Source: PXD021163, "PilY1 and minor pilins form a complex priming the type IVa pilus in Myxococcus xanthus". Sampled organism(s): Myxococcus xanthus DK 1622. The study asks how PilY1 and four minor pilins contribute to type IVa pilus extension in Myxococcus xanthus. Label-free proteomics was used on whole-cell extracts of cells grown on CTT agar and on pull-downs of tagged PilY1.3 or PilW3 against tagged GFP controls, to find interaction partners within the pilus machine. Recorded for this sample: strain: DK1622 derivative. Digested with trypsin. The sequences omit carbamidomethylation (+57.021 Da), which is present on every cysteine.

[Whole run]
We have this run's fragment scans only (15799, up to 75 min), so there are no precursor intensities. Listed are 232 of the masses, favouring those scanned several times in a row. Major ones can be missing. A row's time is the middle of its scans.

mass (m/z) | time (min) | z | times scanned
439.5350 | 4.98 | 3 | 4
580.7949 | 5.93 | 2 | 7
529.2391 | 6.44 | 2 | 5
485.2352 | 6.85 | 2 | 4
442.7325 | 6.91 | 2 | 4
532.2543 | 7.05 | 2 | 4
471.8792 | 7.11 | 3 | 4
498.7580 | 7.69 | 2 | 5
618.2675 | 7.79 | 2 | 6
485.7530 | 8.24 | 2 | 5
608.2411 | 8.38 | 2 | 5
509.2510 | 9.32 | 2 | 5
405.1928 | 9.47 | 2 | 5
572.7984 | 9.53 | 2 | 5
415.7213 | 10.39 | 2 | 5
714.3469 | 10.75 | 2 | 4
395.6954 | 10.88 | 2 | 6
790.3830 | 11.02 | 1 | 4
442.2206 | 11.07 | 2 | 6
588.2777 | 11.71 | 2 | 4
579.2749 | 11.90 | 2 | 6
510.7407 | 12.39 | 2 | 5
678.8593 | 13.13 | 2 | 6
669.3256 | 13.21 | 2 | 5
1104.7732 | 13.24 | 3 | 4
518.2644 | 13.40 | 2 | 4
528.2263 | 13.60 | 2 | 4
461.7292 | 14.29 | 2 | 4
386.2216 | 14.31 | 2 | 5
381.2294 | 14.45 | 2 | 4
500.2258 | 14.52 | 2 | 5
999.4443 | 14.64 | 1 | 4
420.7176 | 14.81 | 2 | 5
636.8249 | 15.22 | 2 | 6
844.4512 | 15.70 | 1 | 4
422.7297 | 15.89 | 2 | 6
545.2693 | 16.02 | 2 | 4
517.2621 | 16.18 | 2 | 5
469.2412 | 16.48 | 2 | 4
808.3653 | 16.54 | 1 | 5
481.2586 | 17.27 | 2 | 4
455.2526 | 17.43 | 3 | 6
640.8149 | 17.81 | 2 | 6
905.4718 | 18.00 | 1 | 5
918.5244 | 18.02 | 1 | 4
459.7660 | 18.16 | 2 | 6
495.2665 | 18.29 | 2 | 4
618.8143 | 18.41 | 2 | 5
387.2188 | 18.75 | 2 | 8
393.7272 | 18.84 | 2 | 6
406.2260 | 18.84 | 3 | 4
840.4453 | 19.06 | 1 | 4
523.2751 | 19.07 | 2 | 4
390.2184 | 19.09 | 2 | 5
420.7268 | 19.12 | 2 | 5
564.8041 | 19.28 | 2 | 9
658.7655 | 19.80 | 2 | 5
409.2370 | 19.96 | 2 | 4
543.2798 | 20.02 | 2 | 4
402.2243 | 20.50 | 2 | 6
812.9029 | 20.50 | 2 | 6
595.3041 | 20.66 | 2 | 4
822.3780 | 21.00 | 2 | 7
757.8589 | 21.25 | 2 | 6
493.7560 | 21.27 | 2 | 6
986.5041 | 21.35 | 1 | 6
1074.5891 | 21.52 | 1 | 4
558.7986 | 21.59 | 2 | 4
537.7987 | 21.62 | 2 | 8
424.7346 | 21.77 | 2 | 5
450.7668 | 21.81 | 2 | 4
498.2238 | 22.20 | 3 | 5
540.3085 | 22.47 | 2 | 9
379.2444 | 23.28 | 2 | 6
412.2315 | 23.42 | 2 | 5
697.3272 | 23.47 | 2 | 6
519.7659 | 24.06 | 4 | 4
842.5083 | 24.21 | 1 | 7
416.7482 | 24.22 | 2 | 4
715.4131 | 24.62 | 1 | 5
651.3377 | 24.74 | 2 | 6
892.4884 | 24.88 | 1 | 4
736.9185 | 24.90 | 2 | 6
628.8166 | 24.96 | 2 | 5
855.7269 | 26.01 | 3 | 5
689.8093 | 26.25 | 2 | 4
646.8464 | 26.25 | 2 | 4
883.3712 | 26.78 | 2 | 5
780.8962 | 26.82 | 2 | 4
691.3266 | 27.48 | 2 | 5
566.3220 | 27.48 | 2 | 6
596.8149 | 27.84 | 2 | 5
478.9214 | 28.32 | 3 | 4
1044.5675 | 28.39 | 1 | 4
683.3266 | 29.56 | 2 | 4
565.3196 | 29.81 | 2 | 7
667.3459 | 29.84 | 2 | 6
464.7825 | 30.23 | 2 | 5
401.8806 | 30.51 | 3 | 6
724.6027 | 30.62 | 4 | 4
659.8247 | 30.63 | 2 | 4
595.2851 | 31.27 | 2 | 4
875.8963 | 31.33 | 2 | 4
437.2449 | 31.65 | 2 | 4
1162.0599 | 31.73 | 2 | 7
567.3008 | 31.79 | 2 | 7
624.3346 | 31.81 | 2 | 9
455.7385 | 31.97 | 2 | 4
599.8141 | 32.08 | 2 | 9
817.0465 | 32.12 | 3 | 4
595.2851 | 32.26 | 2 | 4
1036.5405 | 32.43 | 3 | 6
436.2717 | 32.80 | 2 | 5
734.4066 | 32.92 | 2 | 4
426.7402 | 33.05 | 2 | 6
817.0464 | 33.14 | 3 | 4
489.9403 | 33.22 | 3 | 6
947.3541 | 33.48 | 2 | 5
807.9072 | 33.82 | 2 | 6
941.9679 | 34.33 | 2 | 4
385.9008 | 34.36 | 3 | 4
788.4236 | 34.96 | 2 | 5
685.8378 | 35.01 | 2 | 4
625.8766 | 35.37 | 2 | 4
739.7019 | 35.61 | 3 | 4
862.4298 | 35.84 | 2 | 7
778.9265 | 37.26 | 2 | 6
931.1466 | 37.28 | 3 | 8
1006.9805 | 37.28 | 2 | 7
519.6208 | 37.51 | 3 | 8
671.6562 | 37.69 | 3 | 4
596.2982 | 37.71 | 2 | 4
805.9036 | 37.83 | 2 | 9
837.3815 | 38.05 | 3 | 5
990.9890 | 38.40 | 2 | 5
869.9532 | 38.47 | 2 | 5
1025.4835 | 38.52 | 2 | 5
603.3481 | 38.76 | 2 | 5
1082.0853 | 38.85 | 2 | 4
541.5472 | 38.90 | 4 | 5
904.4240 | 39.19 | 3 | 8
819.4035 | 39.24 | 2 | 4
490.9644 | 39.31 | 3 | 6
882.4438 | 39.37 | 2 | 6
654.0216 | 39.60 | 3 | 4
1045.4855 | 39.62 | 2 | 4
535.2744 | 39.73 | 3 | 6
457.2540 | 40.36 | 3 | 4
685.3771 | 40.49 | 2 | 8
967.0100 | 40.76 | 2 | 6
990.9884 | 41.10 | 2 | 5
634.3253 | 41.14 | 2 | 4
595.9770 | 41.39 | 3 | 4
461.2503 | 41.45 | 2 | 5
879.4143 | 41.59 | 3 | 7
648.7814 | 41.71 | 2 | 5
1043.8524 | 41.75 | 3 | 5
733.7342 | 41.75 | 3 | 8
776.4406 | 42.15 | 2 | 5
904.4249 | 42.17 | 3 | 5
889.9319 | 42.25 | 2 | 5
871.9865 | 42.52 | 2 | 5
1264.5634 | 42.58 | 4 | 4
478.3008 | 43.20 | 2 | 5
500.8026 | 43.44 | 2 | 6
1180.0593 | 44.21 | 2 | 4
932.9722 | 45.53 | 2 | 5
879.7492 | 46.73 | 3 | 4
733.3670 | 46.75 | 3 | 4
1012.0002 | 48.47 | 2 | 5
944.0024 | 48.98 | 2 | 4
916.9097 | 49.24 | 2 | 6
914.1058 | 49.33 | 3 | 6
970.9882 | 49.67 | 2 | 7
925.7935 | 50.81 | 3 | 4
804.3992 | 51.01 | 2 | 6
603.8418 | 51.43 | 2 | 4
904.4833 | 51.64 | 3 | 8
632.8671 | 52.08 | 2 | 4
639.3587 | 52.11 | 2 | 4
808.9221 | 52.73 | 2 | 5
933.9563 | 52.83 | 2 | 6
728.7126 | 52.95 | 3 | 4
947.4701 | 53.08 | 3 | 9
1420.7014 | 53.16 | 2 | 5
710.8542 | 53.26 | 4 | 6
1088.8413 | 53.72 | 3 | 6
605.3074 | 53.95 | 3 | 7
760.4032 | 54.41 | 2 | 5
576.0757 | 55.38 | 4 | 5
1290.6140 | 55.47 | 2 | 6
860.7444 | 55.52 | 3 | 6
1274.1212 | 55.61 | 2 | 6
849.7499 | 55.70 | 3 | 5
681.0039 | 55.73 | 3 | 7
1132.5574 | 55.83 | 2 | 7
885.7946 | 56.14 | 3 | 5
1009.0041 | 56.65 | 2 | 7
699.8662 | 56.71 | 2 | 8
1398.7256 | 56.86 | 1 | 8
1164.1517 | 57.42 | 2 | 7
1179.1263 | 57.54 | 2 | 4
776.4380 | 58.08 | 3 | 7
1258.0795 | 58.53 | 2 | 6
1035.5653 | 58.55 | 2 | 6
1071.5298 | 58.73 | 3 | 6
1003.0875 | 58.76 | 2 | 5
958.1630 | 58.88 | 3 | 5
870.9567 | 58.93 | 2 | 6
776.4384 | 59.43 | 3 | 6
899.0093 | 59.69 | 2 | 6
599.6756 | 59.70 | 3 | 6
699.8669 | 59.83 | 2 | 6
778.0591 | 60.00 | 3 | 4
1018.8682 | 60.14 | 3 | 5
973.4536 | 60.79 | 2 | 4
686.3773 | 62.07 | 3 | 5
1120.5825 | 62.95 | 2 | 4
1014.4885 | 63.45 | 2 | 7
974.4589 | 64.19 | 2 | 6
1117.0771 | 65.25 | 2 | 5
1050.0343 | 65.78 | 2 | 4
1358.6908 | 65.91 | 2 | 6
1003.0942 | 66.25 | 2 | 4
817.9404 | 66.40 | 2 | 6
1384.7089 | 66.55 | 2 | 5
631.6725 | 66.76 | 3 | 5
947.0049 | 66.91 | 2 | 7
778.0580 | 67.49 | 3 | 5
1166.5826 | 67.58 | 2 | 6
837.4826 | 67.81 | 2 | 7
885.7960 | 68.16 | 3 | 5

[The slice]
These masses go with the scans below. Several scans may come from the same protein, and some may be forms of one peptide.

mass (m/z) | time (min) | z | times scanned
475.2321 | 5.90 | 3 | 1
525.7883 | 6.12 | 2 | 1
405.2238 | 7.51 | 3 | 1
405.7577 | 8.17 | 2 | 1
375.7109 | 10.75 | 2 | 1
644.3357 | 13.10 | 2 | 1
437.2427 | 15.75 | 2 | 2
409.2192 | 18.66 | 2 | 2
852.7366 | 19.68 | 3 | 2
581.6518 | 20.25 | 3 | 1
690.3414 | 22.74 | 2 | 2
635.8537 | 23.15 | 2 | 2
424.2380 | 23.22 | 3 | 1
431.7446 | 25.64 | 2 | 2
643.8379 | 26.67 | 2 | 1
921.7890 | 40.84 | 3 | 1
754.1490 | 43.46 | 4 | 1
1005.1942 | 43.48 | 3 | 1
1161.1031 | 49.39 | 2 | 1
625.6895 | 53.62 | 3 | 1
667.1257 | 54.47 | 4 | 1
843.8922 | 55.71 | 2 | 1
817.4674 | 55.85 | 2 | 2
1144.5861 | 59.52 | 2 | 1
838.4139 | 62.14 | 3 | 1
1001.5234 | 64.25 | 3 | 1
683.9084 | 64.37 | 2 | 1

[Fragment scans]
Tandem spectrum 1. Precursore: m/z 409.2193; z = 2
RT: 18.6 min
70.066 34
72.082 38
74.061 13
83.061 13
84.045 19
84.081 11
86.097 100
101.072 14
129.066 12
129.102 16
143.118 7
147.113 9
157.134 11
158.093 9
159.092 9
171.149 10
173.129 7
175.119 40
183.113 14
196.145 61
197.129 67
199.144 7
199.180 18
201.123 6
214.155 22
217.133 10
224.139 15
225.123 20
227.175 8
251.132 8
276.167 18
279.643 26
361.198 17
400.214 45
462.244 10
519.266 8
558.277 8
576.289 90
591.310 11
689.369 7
Possible sequences:
- QLGGTWR - 99%
From: OmpA domain protein (MXAN_5042, Q1D2C6)
Annotation:
y1: 175.119
y2: 361.198
y3: 462.244
y4: 519.266
y5: 576.289
y6: 689.369
y1-NH3: 158.093
y4-H2O 2+: 251.132
y5-H2O: 558.277
y5-H2O 2+: 279.643
b2-H2O: 224.139
b2-NH3: 225.123
a1: 101.072
a2: 214.155
prec-H2O 2+: 400.214
imm T: 74.061
imm Q-NH3: 84.045
imm L/I: 86.097
imm W: 159.092

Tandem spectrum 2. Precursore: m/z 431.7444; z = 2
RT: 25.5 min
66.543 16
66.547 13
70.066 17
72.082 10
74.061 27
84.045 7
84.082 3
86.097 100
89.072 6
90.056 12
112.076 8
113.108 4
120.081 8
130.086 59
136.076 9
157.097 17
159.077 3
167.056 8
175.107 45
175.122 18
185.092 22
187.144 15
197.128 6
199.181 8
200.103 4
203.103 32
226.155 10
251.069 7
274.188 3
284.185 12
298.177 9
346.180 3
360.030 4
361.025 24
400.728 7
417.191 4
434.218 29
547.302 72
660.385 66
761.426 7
Possible sequences: no confident match

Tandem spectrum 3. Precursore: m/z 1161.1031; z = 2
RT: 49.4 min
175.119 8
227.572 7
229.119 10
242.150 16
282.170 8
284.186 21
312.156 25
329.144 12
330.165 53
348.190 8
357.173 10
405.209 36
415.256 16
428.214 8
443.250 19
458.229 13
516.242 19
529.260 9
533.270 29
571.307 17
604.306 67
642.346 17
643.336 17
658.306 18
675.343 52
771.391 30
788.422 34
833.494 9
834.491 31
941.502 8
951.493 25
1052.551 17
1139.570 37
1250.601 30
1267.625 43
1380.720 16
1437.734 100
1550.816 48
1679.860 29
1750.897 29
Possible sequences:
- LTDLQAEIGIQSTYLAAQGNSK - 99%
From: Mce family protein (MXAN_3719, Q1D618)
Annotation:
y3: 348.190
y4: 405.209
y5: 533.270
y6: 604.306
y7: 675.343
y8: 788.422
y9: 951.493
y10: 1052.551
y11: 1139.570
y12: 1267.625
y13: 1380.720
y14: 1437.734
y15: 1550.816
y16: 1679.860
y17: 1750.897
b3: 330.165
b4: 443.250
b5: 571.307
b6: 642.346
b7: 771.391
b9: 941.502
y5-NH3: 516.242
y7-NH3: 658.306
y12-NH3: 1250.601
b3-H2O: 312.156
a4: 415.256
DL internal: 229.119
LQ internal: 242.150
QAE internal: 329.144
DLQA internal: 428.214

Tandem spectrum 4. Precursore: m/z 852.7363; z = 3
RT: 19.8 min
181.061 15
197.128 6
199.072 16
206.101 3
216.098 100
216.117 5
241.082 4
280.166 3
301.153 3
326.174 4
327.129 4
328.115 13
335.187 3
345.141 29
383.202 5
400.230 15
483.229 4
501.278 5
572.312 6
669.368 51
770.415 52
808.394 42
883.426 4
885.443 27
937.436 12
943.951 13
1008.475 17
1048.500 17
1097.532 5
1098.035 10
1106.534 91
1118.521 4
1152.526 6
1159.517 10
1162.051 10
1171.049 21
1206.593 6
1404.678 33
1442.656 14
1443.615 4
Possible sequences:
- SQEPVEGRPGDPTSAYDTPATPQR - 99%
From: Lipoprotein (MXAN_0857, Q1DE05)
Annotation:
y3: 400.230
y4: 501.278
y5: 572.312
y6: 669.368
y6 2+: 335.187
y7: 770.415
y8: 885.443
y9: 1048.500
y13: 1404.678
y18 2+: 943.951
y19 2+: 1008.475
y21 2+: 1106.534
y22 2+: 1171.049
b2: 216.098
b3: 345.141
b8: 883.426
b11: 1152.526
y3-NH3: 383.202
y21-H2O 2+: 1097.532
y22-H2O 2+: 1162.051
b2-NH3: 199.072
b3-H2O: 327.129
b3-NH3: 328.115
b22-H2O 2+: 1118.521
PV internal: 197.128
EPV internal: 326.174
y21-H2O 2+ iso1: 1098.035

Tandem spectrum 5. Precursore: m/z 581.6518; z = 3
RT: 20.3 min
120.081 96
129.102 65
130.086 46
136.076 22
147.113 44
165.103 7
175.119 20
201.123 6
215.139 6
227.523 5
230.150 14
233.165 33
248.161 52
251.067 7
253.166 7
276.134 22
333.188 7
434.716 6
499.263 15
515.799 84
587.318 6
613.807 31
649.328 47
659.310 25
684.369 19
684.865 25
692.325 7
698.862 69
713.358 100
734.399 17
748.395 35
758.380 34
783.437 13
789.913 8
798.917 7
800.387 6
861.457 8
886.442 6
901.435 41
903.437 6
Possible sequences:
- IRNDVDLREDAVVTK - 99%
From: Mce family protein (MXAN_3719, Q1D618)
Annotation:
y1: 147.113
y2: 248.161
y9 2+: 515.799
b4: 499.263
b6: 713.358
b10 2+: 613.807
b11 2+: 649.328
b12 2+: 698.862
b13 2+: 748.395
b14 2+: 798.917
y1-H2O: 129.102
y1-NH3: 130.086
y2-H2O: 230.150
y4-NH3 2+: 215.139
b2-NH3: 253.166
b14-H2O 2+: 789.913
VT internal: 201.123

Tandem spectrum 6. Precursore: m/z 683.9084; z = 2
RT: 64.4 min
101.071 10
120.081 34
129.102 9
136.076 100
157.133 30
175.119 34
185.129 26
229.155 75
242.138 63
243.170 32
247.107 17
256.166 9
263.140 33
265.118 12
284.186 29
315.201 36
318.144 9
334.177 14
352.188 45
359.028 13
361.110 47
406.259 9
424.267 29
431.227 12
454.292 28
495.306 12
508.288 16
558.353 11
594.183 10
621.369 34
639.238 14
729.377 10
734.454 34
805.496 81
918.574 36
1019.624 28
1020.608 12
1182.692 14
Possible sequences:
- LAYTLALLAVYR - 99%
From: Protein translocase subunit SecY (secY, Q1D755)
Annotation:
y1: 175.119
y4: 508.288
y5: 621.369
y6: 734.454
y7: 805.496
y8: 918.574
y9: 1019.624
y10: 1182.692
b2: 185.129
b4-H2O: 431.227
a2: 157.133
YT-H2O internal: 247.107
VY internal: 263.140
YT internal: 265.118
AVY internal: 334.177
imm Y: 136.076

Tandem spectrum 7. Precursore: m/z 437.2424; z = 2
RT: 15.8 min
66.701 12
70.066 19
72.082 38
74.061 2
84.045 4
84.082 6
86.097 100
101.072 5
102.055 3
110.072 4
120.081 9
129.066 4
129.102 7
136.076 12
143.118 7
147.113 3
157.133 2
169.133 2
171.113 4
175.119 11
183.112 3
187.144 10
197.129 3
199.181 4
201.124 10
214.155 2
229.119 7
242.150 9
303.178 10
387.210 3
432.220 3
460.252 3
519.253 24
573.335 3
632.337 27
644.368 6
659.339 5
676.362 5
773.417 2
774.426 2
Possible sequences:
- AGILSEQR - 99%
From: OmpA domain protein (MXAN_5042, Q1D2C6)
Annotation:
y1: 175.119
y2: 303.178
y3: 432.220
y4: 519.253
y5: 632.337
b2: 129.066
b3: 242.150
a2: 101.072
a3: 214.155
GI-CO internal: 143.118
GI internal: 171.113
LS-H2O internal: 183.112
LS internal: 201.124
imm E-H2O: 84.045
imm L/I: 86.097
imm E: 102.055

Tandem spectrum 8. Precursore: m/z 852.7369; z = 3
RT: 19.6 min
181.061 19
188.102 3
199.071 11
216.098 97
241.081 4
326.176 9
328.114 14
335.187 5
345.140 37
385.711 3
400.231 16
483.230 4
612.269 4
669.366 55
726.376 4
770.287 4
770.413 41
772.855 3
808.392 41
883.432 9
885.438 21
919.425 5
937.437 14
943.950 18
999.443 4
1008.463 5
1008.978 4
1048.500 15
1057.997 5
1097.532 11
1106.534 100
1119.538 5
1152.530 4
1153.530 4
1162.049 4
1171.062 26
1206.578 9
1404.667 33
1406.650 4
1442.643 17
The same precursor as scan 4 and at about the same time. Recurring here: scan 4's y7, y8, y9, y13, y18 2+, y19 2+, y21 2+ and y22 2+.
Possible sequences:
- SQEPVEGRPGDPTSAYDTPATPQR - 99%
From: Lipoprotein (MXAN_0857, Q1DE05)
Annotation:
y3: 400.231
y6: 669.366
y6 2+: 335.187
y7: 770.413
y7 2+: 385.711
y8: 885.438
y9: 1048.500
y10: 1119.538
y11: 1206.578
y13: 1404.667
y18 2+: 943.950
y19 2+: 1008.463
y20 2+: 1057.997
y21 2+: 1106.534
y22 2+: 1171.062
b2: 216.098
b3: 345.140
b8: 883.432
b11: 1152.530
y21-H2O 2+: 1097.532
y22-H2O 2+: 1162.049
b2-NH3: 199.071
b3-NH3: 328.114
a2: 188.102
b11 iso1: 1153.530

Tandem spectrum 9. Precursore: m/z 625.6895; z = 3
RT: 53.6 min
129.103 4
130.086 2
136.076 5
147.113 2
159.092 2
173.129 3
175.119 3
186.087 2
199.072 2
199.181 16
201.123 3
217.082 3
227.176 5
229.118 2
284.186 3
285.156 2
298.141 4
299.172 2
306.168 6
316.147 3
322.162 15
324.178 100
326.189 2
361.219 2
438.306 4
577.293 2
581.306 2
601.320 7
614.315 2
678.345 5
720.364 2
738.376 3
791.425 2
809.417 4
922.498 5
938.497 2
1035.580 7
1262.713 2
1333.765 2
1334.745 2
Possible sequences:
- LLDTVANILIAHPEVEK - 99%
From: OmpA domain protein (MXAN_5042, Q1D2C6)
Annotation:
y1: 147.113
y5: 601.320
y6: 738.376
y7: 809.417
y8: 922.498
y9: 1035.580
y11: 1262.713
y12: 1333.765
b2: 227.176
y1-H2O: 129.103
y1-NH3: 130.086
y6-H2O: 720.364
a2: 199.181
VAN internal: 285.156
ANI internal: 299.172
Further peaks fit a co-eluting peptide: GAYDDTWQFITTDVSR (3+, m/z 625.62): y1 175.119, y3 361.219, y5 577.293, y6 678.345, y7 791.425, y8 938.497

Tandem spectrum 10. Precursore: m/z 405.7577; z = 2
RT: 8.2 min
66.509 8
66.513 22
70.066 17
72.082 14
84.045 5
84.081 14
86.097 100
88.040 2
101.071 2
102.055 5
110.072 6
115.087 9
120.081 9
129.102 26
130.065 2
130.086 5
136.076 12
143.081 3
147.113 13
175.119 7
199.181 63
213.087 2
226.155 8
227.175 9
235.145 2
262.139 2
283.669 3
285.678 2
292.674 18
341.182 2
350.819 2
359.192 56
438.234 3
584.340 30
Possible sequences:
- LIPKPDK - 95%
From: Mce family protein (MXAN_3719, Q1D618)
Annotation:
y1: 147.113
y2: 262.139
y3: 359.192
y5: 584.340
y5 2+: 292.674
b2: 227.175
y1-H2O: 129.102
y1-NH3: 130.086
y3-H2O: 341.182
y4-H2O 2+: 235.145
y5-H2O 2+: 283.669
a2: 199.181
PD internal: 213.087
PK internal: 226.155
PKPD internal: 438.234
imm P: 70.066
imm K-NH3: 84.081
imm L/I: 86.097
imm D: 88.040

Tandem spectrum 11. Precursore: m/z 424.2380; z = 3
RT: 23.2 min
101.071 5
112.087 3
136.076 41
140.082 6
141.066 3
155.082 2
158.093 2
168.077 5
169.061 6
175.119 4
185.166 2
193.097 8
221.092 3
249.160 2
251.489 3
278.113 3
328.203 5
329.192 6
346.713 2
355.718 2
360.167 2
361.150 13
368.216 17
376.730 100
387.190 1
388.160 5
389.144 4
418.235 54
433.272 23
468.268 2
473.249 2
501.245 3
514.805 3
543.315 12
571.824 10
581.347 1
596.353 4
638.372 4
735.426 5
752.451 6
Possible sequences:
- QGGYIPGIRPGR - 99%
From: Protein translocase subunit SecY (secY, Q1D755)
Annotation:
y1: 175.119
y3: 329.192
y6 2+: 328.203
y7: 752.451
y7 2+: 376.730
y8 2+: 433.272
y9 2+: 514.805
y10 2+: 543.315
y11 2+: 571.824
y4-NH3: 468.268
y5-NH3: 581.347
y6-NH3: 638.372
y7-NH3: 735.426
y7-NH3 2+: 368.216
b2-H2O: 168.077
b2-NH3: 169.061
b4-H2O: 388.160
b4-NH3: 389.144
b5-H2O: 501.245
a1: 101.071
a2: 158.093
prec-H2O 3+: 418.235
PG internal: 155.082
GY-CO internal: 193.097
GY internal: 221.092
GGY internal: 278.113
imm R-NH3: 112.087
imm Y: 136.076

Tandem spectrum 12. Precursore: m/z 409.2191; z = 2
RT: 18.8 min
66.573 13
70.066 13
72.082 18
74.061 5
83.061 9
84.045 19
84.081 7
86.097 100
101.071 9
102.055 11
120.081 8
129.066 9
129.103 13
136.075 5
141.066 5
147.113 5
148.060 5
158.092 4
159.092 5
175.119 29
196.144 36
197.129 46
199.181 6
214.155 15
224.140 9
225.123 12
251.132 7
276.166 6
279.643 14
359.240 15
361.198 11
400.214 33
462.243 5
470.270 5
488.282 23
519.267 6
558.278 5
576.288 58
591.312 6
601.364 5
Same precursor as scan 1 and at about the same time. Shared peaks include that scan's y1, y2, y3, y4 and y5.
Possible sequences:
- QLGGTWR - 99%
From: OmpA domain protein (MXAN_5042, Q1D2C6)
Annotation:
y1: 175.119
y2: 361.198
y3: 462.243
y4: 519.267
y5: 576.288
y1-NH3: 158.092
y4-H2O 2+: 251.132
y5-H2O: 558.278
y5-H2O 2+: 279.643
b2-H2O: 224.140
b2-NH3: 225.123
a1: 101.071
a2: 214.155
prec-H2O 2+: 400.214
imm T: 74.061
imm Q-NH3: 84.045
imm L/I: 86.097
imm W: 159.092

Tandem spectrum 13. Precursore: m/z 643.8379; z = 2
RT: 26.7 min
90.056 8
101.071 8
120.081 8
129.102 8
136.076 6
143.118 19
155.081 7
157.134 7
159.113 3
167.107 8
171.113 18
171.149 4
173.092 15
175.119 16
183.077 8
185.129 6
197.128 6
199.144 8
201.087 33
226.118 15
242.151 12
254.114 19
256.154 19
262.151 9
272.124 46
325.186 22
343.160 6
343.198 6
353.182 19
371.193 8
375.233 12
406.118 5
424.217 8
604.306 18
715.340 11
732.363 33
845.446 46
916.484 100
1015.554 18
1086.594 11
Possible sequences:
- EAAVALQNDLSR - 99%
From: Methyl-accepting chemotaxis protein (MXAN_6950, Q1CX08)
Annotation:
y1: 175.119
y2: 262.151
y3: 375.233
y5: 604.306
y6: 732.363
y7: 845.446
y8: 916.484
y9: 1015.554
y10: 1086.594
b2: 201.087
b3: 272.124
b4: 371.193
y6-NH3: 715.340
b2-H2O: 183.077
b3-H2O: 254.114
b4-H2O: 353.182
b5-H2O: 424.217
a2: 173.092
a4: 343.198
AV-CO internal: 143.118
AL-CO internal: 157.134
AV internal: 171.113
AL internal: 185.129
LQ internal: 242.151
NDL internal: 343.160
imm Q: 101.071

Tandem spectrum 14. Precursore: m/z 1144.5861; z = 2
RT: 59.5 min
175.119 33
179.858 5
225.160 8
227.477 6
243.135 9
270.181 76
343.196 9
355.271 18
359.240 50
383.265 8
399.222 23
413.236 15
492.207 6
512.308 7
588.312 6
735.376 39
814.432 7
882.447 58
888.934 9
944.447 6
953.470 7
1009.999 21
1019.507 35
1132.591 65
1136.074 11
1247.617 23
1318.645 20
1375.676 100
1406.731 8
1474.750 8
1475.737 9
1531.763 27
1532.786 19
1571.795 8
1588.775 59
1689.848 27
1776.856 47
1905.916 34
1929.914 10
Possible sequences:
- VGLIESTGGVGADLHFFNDALR - 99%
From: Mce family protein (MXAN_3719, Q1D618)
Annotation:
y1: 175.119
y3: 359.240
y5: 588.312
y6: 735.376
y7: 882.447
y8: 1019.507
y9: 1132.591
y10: 1247.617
y11: 1318.645
y12: 1375.676
y13: 1474.750
y14: 1531.763
y15: 1588.775
y16: 1689.848
y17: 1776.856
y17 2+: 888.934
y18: 1905.916
y19 2+: 1009.999
b3: 270.181
b4: 383.265
b5: 512.308
b9: 814.432
b15: 1406.731
b19: 1929.914
y18-H2O 2+: 944.447
a4: 355.271
prec-NH3 2+: 1136.074
IE internal: 243.135
GLIE internal: 413.236

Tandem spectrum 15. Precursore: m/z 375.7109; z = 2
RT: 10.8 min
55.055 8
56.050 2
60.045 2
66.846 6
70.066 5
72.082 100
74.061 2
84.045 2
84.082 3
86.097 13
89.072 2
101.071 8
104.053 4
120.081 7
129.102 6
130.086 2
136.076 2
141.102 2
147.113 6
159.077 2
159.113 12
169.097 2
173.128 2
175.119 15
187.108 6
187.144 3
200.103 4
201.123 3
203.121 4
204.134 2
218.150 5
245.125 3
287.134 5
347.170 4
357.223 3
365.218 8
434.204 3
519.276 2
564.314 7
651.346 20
Possible sequences:
- VSAQFAK - 99%
From: Mce family protein (MXAN_3719, Q1D618)
Annotation:
y1: 147.113
y2: 218.150
y3: 365.218
y5: 564.314
y6: 651.346
b2: 187.108
y1-H2O: 129.102
y1-NH3: 130.086
y2-NH3: 201.123
b2-H2O: 169.097
a2: 159.113
SA internal: 159.077
AQ internal: 200.103
SAQ internal: 287.134
AQF internal: 347.170
SAQF internal: 434.204
imm S: 60.045
imm V: 72.082
imm Q-NH3: 84.045
imm K-NH3: 84.082
imm Q: 101.071
imm F: 120.081

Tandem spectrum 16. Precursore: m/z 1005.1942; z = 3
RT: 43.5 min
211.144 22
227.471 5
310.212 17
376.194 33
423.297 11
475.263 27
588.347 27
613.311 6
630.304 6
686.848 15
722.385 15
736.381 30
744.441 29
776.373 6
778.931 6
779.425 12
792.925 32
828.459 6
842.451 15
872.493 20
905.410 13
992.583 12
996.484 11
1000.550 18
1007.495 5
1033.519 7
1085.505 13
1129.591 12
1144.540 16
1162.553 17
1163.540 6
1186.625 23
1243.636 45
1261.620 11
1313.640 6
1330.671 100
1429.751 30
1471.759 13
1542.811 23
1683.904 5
Possible sequences:
- LGFTGHYEKEPLVLVSGGEQQGVIVSNR - 99%
From: OmpA domain protein (MXAN_5042, Q1D2C6)
Annotation:
y3: 376.194
y4: 475.263
y5: 588.347
y7: 744.441
y8: 872.493
y9: 1000.550
y10: 1129.591
y11: 1186.625
y12: 1243.636
y13: 1330.671
y14: 1429.751
y15: 1542.811
b6: 613.311
b7: 776.373
b8: 905.410
b9: 1033.519
b10: 1162.553
b11 2+: 630.304
b12 2+: 686.848
b13: 1471.759
b13 2+: 736.381
b14 2+: 792.925
b15: 1683.904
b15 2+: 842.451
y13-NH3: 1313.640
b10-H2O: 1144.540
PL internal: 211.144
PLV internal: 310.212
PLVL internal: 423.297

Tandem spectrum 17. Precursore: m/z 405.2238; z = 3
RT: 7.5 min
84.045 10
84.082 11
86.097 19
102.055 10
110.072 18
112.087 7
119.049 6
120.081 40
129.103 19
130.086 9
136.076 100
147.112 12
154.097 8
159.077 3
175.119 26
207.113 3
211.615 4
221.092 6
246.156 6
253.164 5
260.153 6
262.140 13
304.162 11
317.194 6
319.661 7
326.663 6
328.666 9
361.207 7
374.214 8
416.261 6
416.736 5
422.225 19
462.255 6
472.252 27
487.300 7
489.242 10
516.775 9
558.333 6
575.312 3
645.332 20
Possible sequences:
- RQHFSAAVAAR - 99%
From: Lipoprotein (MXAN_3471, Q1D6Q5)
Annotation:
y1: 175.119
y2: 246.156
y3: 317.194
y4: 416.261
y5: 487.300
y6: 558.333
b3: 422.225
b3 2+: 211.615
b5 2+: 328.666
b5-H2O 2+: 319.661
imm Q-NH3: 84.045
imm H: 110.072
imm R-NH3: 112.087
imm F: 120.081

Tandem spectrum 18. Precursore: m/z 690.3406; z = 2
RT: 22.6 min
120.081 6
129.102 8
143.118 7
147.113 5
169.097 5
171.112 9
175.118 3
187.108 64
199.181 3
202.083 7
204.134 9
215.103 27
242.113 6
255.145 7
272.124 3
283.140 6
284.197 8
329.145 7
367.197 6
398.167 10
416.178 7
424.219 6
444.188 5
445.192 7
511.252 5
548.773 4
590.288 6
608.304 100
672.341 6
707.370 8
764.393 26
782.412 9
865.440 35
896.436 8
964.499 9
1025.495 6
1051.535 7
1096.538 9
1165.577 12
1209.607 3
Possible sequences:
- DVGGSVTGVPSGYGK - 99%
From: Iron-sulfur cluster-binding protein, Rieske family (MXAN_7381, Q1CVT5)
Annotation:
y1: 147.113
y2: 204.134
y3: 367.197
y4: 424.219
y5: 511.252
y6: 608.304
y7: 707.370
y8: 764.393
y9: 865.440
y10: 964.499
y11: 1051.535
y13: 1165.577
b2: 215.103
b3: 272.124
b4: 329.145
b5: 416.178
y1-H2O: 129.102
y6-H2O: 590.288
b5-H2O: 398.167
a2: 187.108
GGS internal: 202.083
PSG internal: 242.113

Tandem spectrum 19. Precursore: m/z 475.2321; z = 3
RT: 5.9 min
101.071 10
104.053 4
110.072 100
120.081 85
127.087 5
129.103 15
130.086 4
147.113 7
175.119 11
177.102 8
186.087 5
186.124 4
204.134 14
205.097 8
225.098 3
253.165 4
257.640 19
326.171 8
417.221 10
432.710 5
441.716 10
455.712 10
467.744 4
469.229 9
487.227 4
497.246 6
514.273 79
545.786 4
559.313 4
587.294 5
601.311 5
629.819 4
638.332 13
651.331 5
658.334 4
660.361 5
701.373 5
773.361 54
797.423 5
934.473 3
Possible sequences:
- LRDAMADHPNQR - 99%
From: Methyl-accepting chemotaxis protein (MXAN_6950, Q1CX08)
Annotation:
y1: 175.119
y3: 417.221
y4: 514.273
y4 2+: 257.640
y5: 651.331
y5 2+: 326.171
b5: 587.294
b6: 658.334
b7: 773.361
b8 2+: 455.712
y4-NH3: 497.246
b2-NH3: 253.165
b2-NH3 2+: 127.087
prec-H2O 3+: 469.229
imm Q: 101.071
imm M: 104.053
imm H: 110.072

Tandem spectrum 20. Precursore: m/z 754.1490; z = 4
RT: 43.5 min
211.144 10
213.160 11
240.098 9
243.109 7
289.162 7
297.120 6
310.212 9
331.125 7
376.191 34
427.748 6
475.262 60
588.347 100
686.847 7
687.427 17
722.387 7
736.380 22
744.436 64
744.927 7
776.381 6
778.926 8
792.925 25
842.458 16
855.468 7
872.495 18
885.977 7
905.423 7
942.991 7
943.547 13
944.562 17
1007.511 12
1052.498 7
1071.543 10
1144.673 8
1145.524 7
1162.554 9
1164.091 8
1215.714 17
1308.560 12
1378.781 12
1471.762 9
The same neutral mass as scan 16, at another charge and at about the same time. The peaks in common include scan 16's b13 2+, b14 2+, b15 2+, y3, y4, y5, y7 and y8.
Possible sequences:
- LGFTGHYEKEPLVLVSGGEQQGVIVSNR - 99%
From: OmpA domain protein (MXAN_5042, Q1D2C6)
Annotation:
y2: 289.162
y3: 376.191
y4: 475.262
y5: 588.347
y7: 744.436
y8: 872.495
b7: 776.381
b8: 905.423
b10: 1162.554
b12 2+: 686.847
b13: 1471.762
b13 2+: 736.380
b14 2+: 792.925
b15 2+: 842.458
b16 2+: 885.977
b18 2+: 942.991
b19 2+: 1007.511
b20 2+: 1071.543
b22 2+: 1164.091
y8-NH3: 855.468
y8-H2O 2+: 427.748
b10-NH3: 1145.524
PL internal: 211.144
LV internal: 213.160
PLV internal: 310.212
SGGE internal: 331.125

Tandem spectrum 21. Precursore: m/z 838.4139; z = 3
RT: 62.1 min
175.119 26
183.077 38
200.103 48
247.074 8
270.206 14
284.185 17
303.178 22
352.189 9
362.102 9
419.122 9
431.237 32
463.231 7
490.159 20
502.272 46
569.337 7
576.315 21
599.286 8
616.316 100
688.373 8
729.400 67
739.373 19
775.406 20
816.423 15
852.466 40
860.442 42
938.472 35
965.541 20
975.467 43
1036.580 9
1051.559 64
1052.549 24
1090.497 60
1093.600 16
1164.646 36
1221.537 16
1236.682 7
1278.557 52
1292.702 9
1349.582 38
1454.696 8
Possible sequences:
- AQPLDHLYLIAGMDDMLNAQQR - 99%
From: Mce family protein (MXAN_3719, Q1D618)
Annotation:
y1: 175.119
y2: 303.178
y3: 431.237
y4: 502.272
y5: 616.316
y6: 729.400
y7: 860.442
y8: 975.467
y9: 1090.497
y10: 1221.537
y11: 1278.557
y12: 1349.582
b2: 200.103
b7: 775.406
b8: 938.472
b9: 1051.559
b10: 1164.646
b12: 1292.702
y5-NH3: 599.286
b2-NH3: 183.077
MD internal: 247.074
MDD internal: 362.102
GMDD internal: 419.122
PLDH internal: 463.231
PLDHL internal: 576.315
PLDHLY internal: 739.373

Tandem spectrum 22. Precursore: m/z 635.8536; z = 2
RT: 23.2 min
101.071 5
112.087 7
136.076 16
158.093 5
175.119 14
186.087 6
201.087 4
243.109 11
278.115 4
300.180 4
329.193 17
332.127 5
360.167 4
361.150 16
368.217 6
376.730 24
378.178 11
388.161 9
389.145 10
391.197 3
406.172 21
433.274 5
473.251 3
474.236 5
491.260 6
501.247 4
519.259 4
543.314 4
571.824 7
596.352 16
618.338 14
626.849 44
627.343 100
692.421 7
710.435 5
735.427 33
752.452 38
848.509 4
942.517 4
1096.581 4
Same neutral mass as scan 11, in a different charge state and at about the same time. The peaks in common include scan 11's y1, y3, y7, y7 2+, y8 2+, y10 2+ and y11 2+.
Possible sequences:
- QGGYIPGIRPGR - 99%
From: Protein translocase subunit SecY (secY, Q1D755)
Annotation:
y1: 175.119
y3: 329.193
y7: 752.452
y7 2+: 376.730
y8 2+: 433.274
y10 2+: 543.314
y11 2+: 571.824
b2: 186.087
b3: 243.109
b4: 406.172
b5: 519.259
b9: 942.517
b11: 1096.581
y7-NH3: 735.427
y7-NH3 2+: 368.217
y8-NH3: 848.509
b4-H2O: 388.161
b4-NH3: 389.145
b5-H2O: 501.247
a1: 101.071
a2: 158.093
a4: 378.178
a5: 491.260
prec-H2O 2+: 626.849
prec-NH3 2+: 627.343
GGY internal: 278.115
GGYI internal: 391.197
imm R-NH3: 112.087
imm Y: 136.076

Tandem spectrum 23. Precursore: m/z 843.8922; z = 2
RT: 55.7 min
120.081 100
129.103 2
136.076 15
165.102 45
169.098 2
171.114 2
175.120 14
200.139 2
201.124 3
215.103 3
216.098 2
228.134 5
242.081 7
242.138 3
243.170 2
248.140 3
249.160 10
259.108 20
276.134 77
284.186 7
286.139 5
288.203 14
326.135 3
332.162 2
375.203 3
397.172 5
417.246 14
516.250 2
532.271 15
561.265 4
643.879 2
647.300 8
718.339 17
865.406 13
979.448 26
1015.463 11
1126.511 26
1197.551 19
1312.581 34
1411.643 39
Possible sequences:
- FQVDAFNFADDELR - 99%
From: Mce family protein (MXAN_3719, Q1D618)
Annotation:
y1: 175.120
y2: 288.203
y3: 417.246
y4: 532.271
y5: 647.300
y6: 718.339
y7: 865.406
y8: 979.448
y9: 1126.511
y10: 1197.551
y11: 1312.581
y12: 1411.643
b2: 276.134
b3: 375.203
b5: 561.265
b2-NH3: 259.108
a2: 248.140
QV-CO internal: 200.139
VD internal: 215.103
QV internal: 228.134
VDA internal: 286.139
imm F: 120.081

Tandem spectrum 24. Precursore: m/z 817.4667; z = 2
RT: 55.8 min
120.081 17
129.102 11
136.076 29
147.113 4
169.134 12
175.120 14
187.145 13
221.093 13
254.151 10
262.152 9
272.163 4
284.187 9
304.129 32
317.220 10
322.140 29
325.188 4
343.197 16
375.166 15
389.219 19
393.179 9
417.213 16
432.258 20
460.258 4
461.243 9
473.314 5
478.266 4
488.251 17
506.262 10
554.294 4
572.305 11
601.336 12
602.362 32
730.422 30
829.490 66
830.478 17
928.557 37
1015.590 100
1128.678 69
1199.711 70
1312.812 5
Possible sequences:
- YGTIALSVVQGIGISR - 99%
From: Protein translocase subunit SecY (secY, Q1D755)
Annotation:
y1: 175.120
y2: 262.152
y4: 432.258
y6: 602.362
y7: 730.422
y8: 829.490
y9: 928.557
y10: 1015.590
y11: 1128.678
y12: 1199.711
y13: 1312.812
b2: 221.093
b3: 322.140
b5: 506.262
b3-H2O: 304.129
b4-H2O: 417.213
b5-H2O: 488.251
b6-H2O: 601.336
a5: 478.266
GTI-H2O internal: 254.151
GTI internal: 272.163
GTIA internal: 343.197
imm Y: 136.076

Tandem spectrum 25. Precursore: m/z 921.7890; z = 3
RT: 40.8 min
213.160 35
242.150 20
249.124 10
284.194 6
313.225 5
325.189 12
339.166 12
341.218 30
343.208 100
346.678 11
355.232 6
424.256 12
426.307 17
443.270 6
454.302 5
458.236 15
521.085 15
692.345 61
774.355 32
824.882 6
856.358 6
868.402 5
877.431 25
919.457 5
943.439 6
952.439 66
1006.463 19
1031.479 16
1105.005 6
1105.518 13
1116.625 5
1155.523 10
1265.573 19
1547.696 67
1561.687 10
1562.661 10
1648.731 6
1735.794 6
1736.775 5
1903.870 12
Possible sequences:
- VLAGLTFGTPASTPNACVEGQPHDPAR - 99%
From: OmpA domain protein (MXAN_5042, Q1D2C6)
Annotation:
y3: 343.208
y4: 458.236
y6: 692.345
y6 2+: 346.678
y8: 877.431
y9: 1006.463
y10: 1105.518
y11: 1265.573
y14: 1547.696
y14 2+: 774.355
y15: 1648.731
y15 2+: 824.882
y16: 1735.794
y16 2+: 868.402
y18: 1903.870
y18 2+: 952.439
y20 2+: 1031.479
y21 2+: 1105.005
y22 2+: 1155.523
b2: 213.160
b3: 284.194
b4: 341.218
b5: 454.302
y18-H2O 2+: 943.439
a4: 313.225
a5: 426.307
LAG internal: 242.150
TF internal: 249.124
LAGL internal: 355.232

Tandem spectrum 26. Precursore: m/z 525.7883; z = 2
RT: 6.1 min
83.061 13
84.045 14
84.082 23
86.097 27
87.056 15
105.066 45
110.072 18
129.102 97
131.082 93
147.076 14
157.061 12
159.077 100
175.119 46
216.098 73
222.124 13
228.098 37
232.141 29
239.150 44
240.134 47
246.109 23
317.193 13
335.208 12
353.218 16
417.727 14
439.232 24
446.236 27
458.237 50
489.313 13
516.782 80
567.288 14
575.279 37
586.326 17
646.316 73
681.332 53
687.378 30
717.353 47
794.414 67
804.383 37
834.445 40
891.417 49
Possible sequences:
- QKINQYTR - 99%
From: Protein translocase subunit SecY (secY, Q1D755)
Annotation:
y1: 175.119
y3: 439.232
y4: 567.288
y5: 681.332
y6: 794.414
b2-H2O: 239.150
b2-NH3: 240.134
b3-NH3: 353.218
prec-H2O 2+: 516.782
imm Q-NH3: 84.045
imm K-NH3: 84.082
imm L/I: 86.097
imm N: 87.056

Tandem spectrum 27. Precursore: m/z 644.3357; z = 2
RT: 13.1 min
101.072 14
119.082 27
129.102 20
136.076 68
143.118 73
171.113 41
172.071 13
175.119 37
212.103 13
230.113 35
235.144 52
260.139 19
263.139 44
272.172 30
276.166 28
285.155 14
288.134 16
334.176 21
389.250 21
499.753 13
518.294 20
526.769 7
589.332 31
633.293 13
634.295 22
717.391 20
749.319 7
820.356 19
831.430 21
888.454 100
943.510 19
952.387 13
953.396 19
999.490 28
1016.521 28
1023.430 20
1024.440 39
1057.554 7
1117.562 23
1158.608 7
Possible sequences:
- GITQGNQAEITR - 99%
From: Mce family protein (MXAN_3719, Q1D618)
Annotation:
y1: 175.119
y2: 276.166
y3: 389.250
y4: 518.294
y5: 589.332
y6: 717.391
y7: 831.430
y8: 888.454
y9: 1016.521
y10: 1117.562
b2: 171.113
y9-NH3: 999.490
y9-H2O 2+: 499.753
a2: 143.118
GN internal: 172.071
TQ-H2O internal: 212.103
TQ internal: 230.113
imm Q: 101.072

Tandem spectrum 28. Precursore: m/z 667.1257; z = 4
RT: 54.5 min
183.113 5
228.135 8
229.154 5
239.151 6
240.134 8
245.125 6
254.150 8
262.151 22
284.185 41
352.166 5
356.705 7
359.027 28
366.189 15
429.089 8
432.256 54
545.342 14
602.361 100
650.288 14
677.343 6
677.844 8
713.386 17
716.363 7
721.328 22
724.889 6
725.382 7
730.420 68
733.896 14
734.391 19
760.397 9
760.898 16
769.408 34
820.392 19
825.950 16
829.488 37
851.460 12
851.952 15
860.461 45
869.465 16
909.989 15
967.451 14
Relative to scan 24, this peptide measures about 1031.55 Da heavier. Recurring here: scan 24's y2, y4, y6, y7 and y8.
Possible sequences:
- QKINQYTRYGTIALSVVQGIGISR - 90%
From: Protein translocase subunit SecY (secY, Q1D755)
Annotation:
y2: 262.151
y4: 432.256
y5: 545.342
y6: 602.361
y7: 730.420
y8: 829.488
b11 2+: 677.343
b12 2+: 733.896
b13 2+: 769.408
b14 2+: 825.950
b15 2+: 869.465
y2-NH3: 245.125
y7-NH3: 713.386
y7-H2O 2+: 356.705
b2-H2O: 239.151
b2-NH3: 240.134
b12-H2O 2+: 724.889
b12-NH3 2+: 725.382
b13-H2O 2+: 760.397
b13-NH3 2+: 760.898
b15-H2O 2+: 860.461
b16-H2O 2+: 909.989
IN internal: 228.135
b11 2+ iso1: 677.844
b12 2+ iso1: 734.391

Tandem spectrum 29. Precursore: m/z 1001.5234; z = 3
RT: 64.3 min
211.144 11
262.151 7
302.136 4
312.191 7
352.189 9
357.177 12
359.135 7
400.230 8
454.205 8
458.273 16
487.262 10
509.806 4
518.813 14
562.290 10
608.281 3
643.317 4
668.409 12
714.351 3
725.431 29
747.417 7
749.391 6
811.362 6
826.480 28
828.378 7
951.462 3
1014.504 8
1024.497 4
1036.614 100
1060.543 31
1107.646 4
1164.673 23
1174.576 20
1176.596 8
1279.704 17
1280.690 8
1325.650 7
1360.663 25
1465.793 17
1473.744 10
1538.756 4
Possible sequences:
- ATTTPNQNPVVSDVLWDGAPLTGPLPVSR - 99%
From: Lipoprotein (MXAN_0857, Q1DE05)
Annotation:
y2: 262.151
y4: 458.273
y6: 668.409
y7: 725.431
y8: 826.480
y10: 1036.614
y10 2+: 518.813
y11: 1107.646
y12: 1164.673
y13: 1279.704
y14: 1465.793
b7: 714.351
b8: 828.378
b10: 1024.497
b13: 1325.650
y10-H2O 2+: 509.806
b4-H2O: 357.177
b8-NH3: 811.362
PL internal: 211.144
VSD internal: 302.136
PLT internal: 312.191
WDG internal: 359.135
PNQN internal: 454.205

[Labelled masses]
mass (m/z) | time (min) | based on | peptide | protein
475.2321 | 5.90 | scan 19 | LRDAMADHPNQR | Methyl-accepting chemotaxis protein (Q1CX08)
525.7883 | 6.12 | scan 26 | QKINQYTR | secY
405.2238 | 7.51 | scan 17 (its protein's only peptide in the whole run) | RQHFSAAVAAR | Lipoprotein (Q1D6Q5) (rests on one peptide)
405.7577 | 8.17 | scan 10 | LIPKPDK | Mce family protein (Q1D618)
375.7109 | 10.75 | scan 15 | VSAQFAK | Mce family protein (Q1D618)
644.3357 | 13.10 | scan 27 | GITQGNQAEITR | Mce family protein (Q1D618)
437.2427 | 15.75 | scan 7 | AGILSEQR | OmpA domain protein (Q1D2C6)
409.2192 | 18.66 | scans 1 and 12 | QLGGTWR | OmpA domain protein (Q1D2C6)
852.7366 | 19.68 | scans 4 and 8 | SQEPVEGRPGDPTSAYDTPATPQR | Lipoprotein (Q1DE05)
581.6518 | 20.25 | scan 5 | IRNDVDLREDAVVTK | Mce family protein (Q1D618)
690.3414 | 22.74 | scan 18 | DVGGSVTGVPSGYGK | Iron-sulfur cluster-binding protein, Rieske family (Q1CVT5)
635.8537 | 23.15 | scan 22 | QGGYIPGIRPGR | secY
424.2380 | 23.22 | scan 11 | QGGYIPGIRPGR | secY
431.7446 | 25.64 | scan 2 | unlabelled | -
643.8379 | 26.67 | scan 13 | EAAVALQNDLSR | Methyl-accepting chemotaxis protein (Q1CX08)
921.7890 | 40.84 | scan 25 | VLAGLTFGTPASTPNACVEGQPHDPAR | OmpA domain protein (Q1D2C6)
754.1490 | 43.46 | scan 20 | LGFTGHYEKEPLVLVSGGEQQGVIVSNR | OmpA domain protein (Q1D2C6)
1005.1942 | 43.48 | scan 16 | LGFTGHYEKEPLVLVSGGEQQGVIVSNR | OmpA domain protein (Q1D2C6)
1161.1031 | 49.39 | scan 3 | LTDLQAEIGIQSTYLAAQGNSK | Mce family protein (Q1D618)
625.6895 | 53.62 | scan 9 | LLDTVANILIAHPEVEK | OmpA domain protein (Q1D2C6)
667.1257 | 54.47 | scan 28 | QKINQYTRYGTIALSVVQGIGISR | secY
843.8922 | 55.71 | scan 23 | FQVDAFNFADDELR | Mce family protein (Q1D618)
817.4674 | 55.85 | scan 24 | YGTIALSVVQGIGISR | secY
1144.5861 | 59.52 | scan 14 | VGLIESTGGVGADLHFFNDALR | Mce family protein (Q1D618)
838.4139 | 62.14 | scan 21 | AQPLDHLYLIAGMDDMLNAQQR | Mce family protein (Q1D618)
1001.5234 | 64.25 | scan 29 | ATTTPNQNPVVSDVLWDGAPLTGPLPVSR | Lipoprotein (Q1DE05)
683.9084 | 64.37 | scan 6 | LAYTLALLAVYR | secY

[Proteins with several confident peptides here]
- Scans 1, 7, 9, 12, 16, 20 and 25: 5 peptides of OmpA domain protein (MXAN_5042, Q1D2C6). These scans cover residues 88-115, 168-175, 214-220, 318-344 and 534-550 of its 640 residues.
- Scans 3, 5, 10, 14, 15, 21, 23 and 27: 8 peptides of Mce family protein (MXAN_3719, Q1D618). These scans cover residues 83-97, 210-221, 313-334, 341-347, 390-396, 405-440 and 450-471 of its 509 residues.
- Scans 4, 8 and 29: 2 peptides of Lipoprotein (MXAN_0857, Q1DE05). These scans cover residues 169-197 and 241-264 of its 289 residues.
- Scans 6, 11, 22, 24, 26 and 28: 5 peptides of Protein translocase subunit SecY (secY, Q1D755). These scans cover residues 19-30, 112-135 and 349-360 of its 448 residues.
- Scans 13 and 19: 2 peptides of Methyl-accepting chemotaxis protein (MXAN_6950, Q1CX08). These scans cover residues 80-103 of its 547 residues.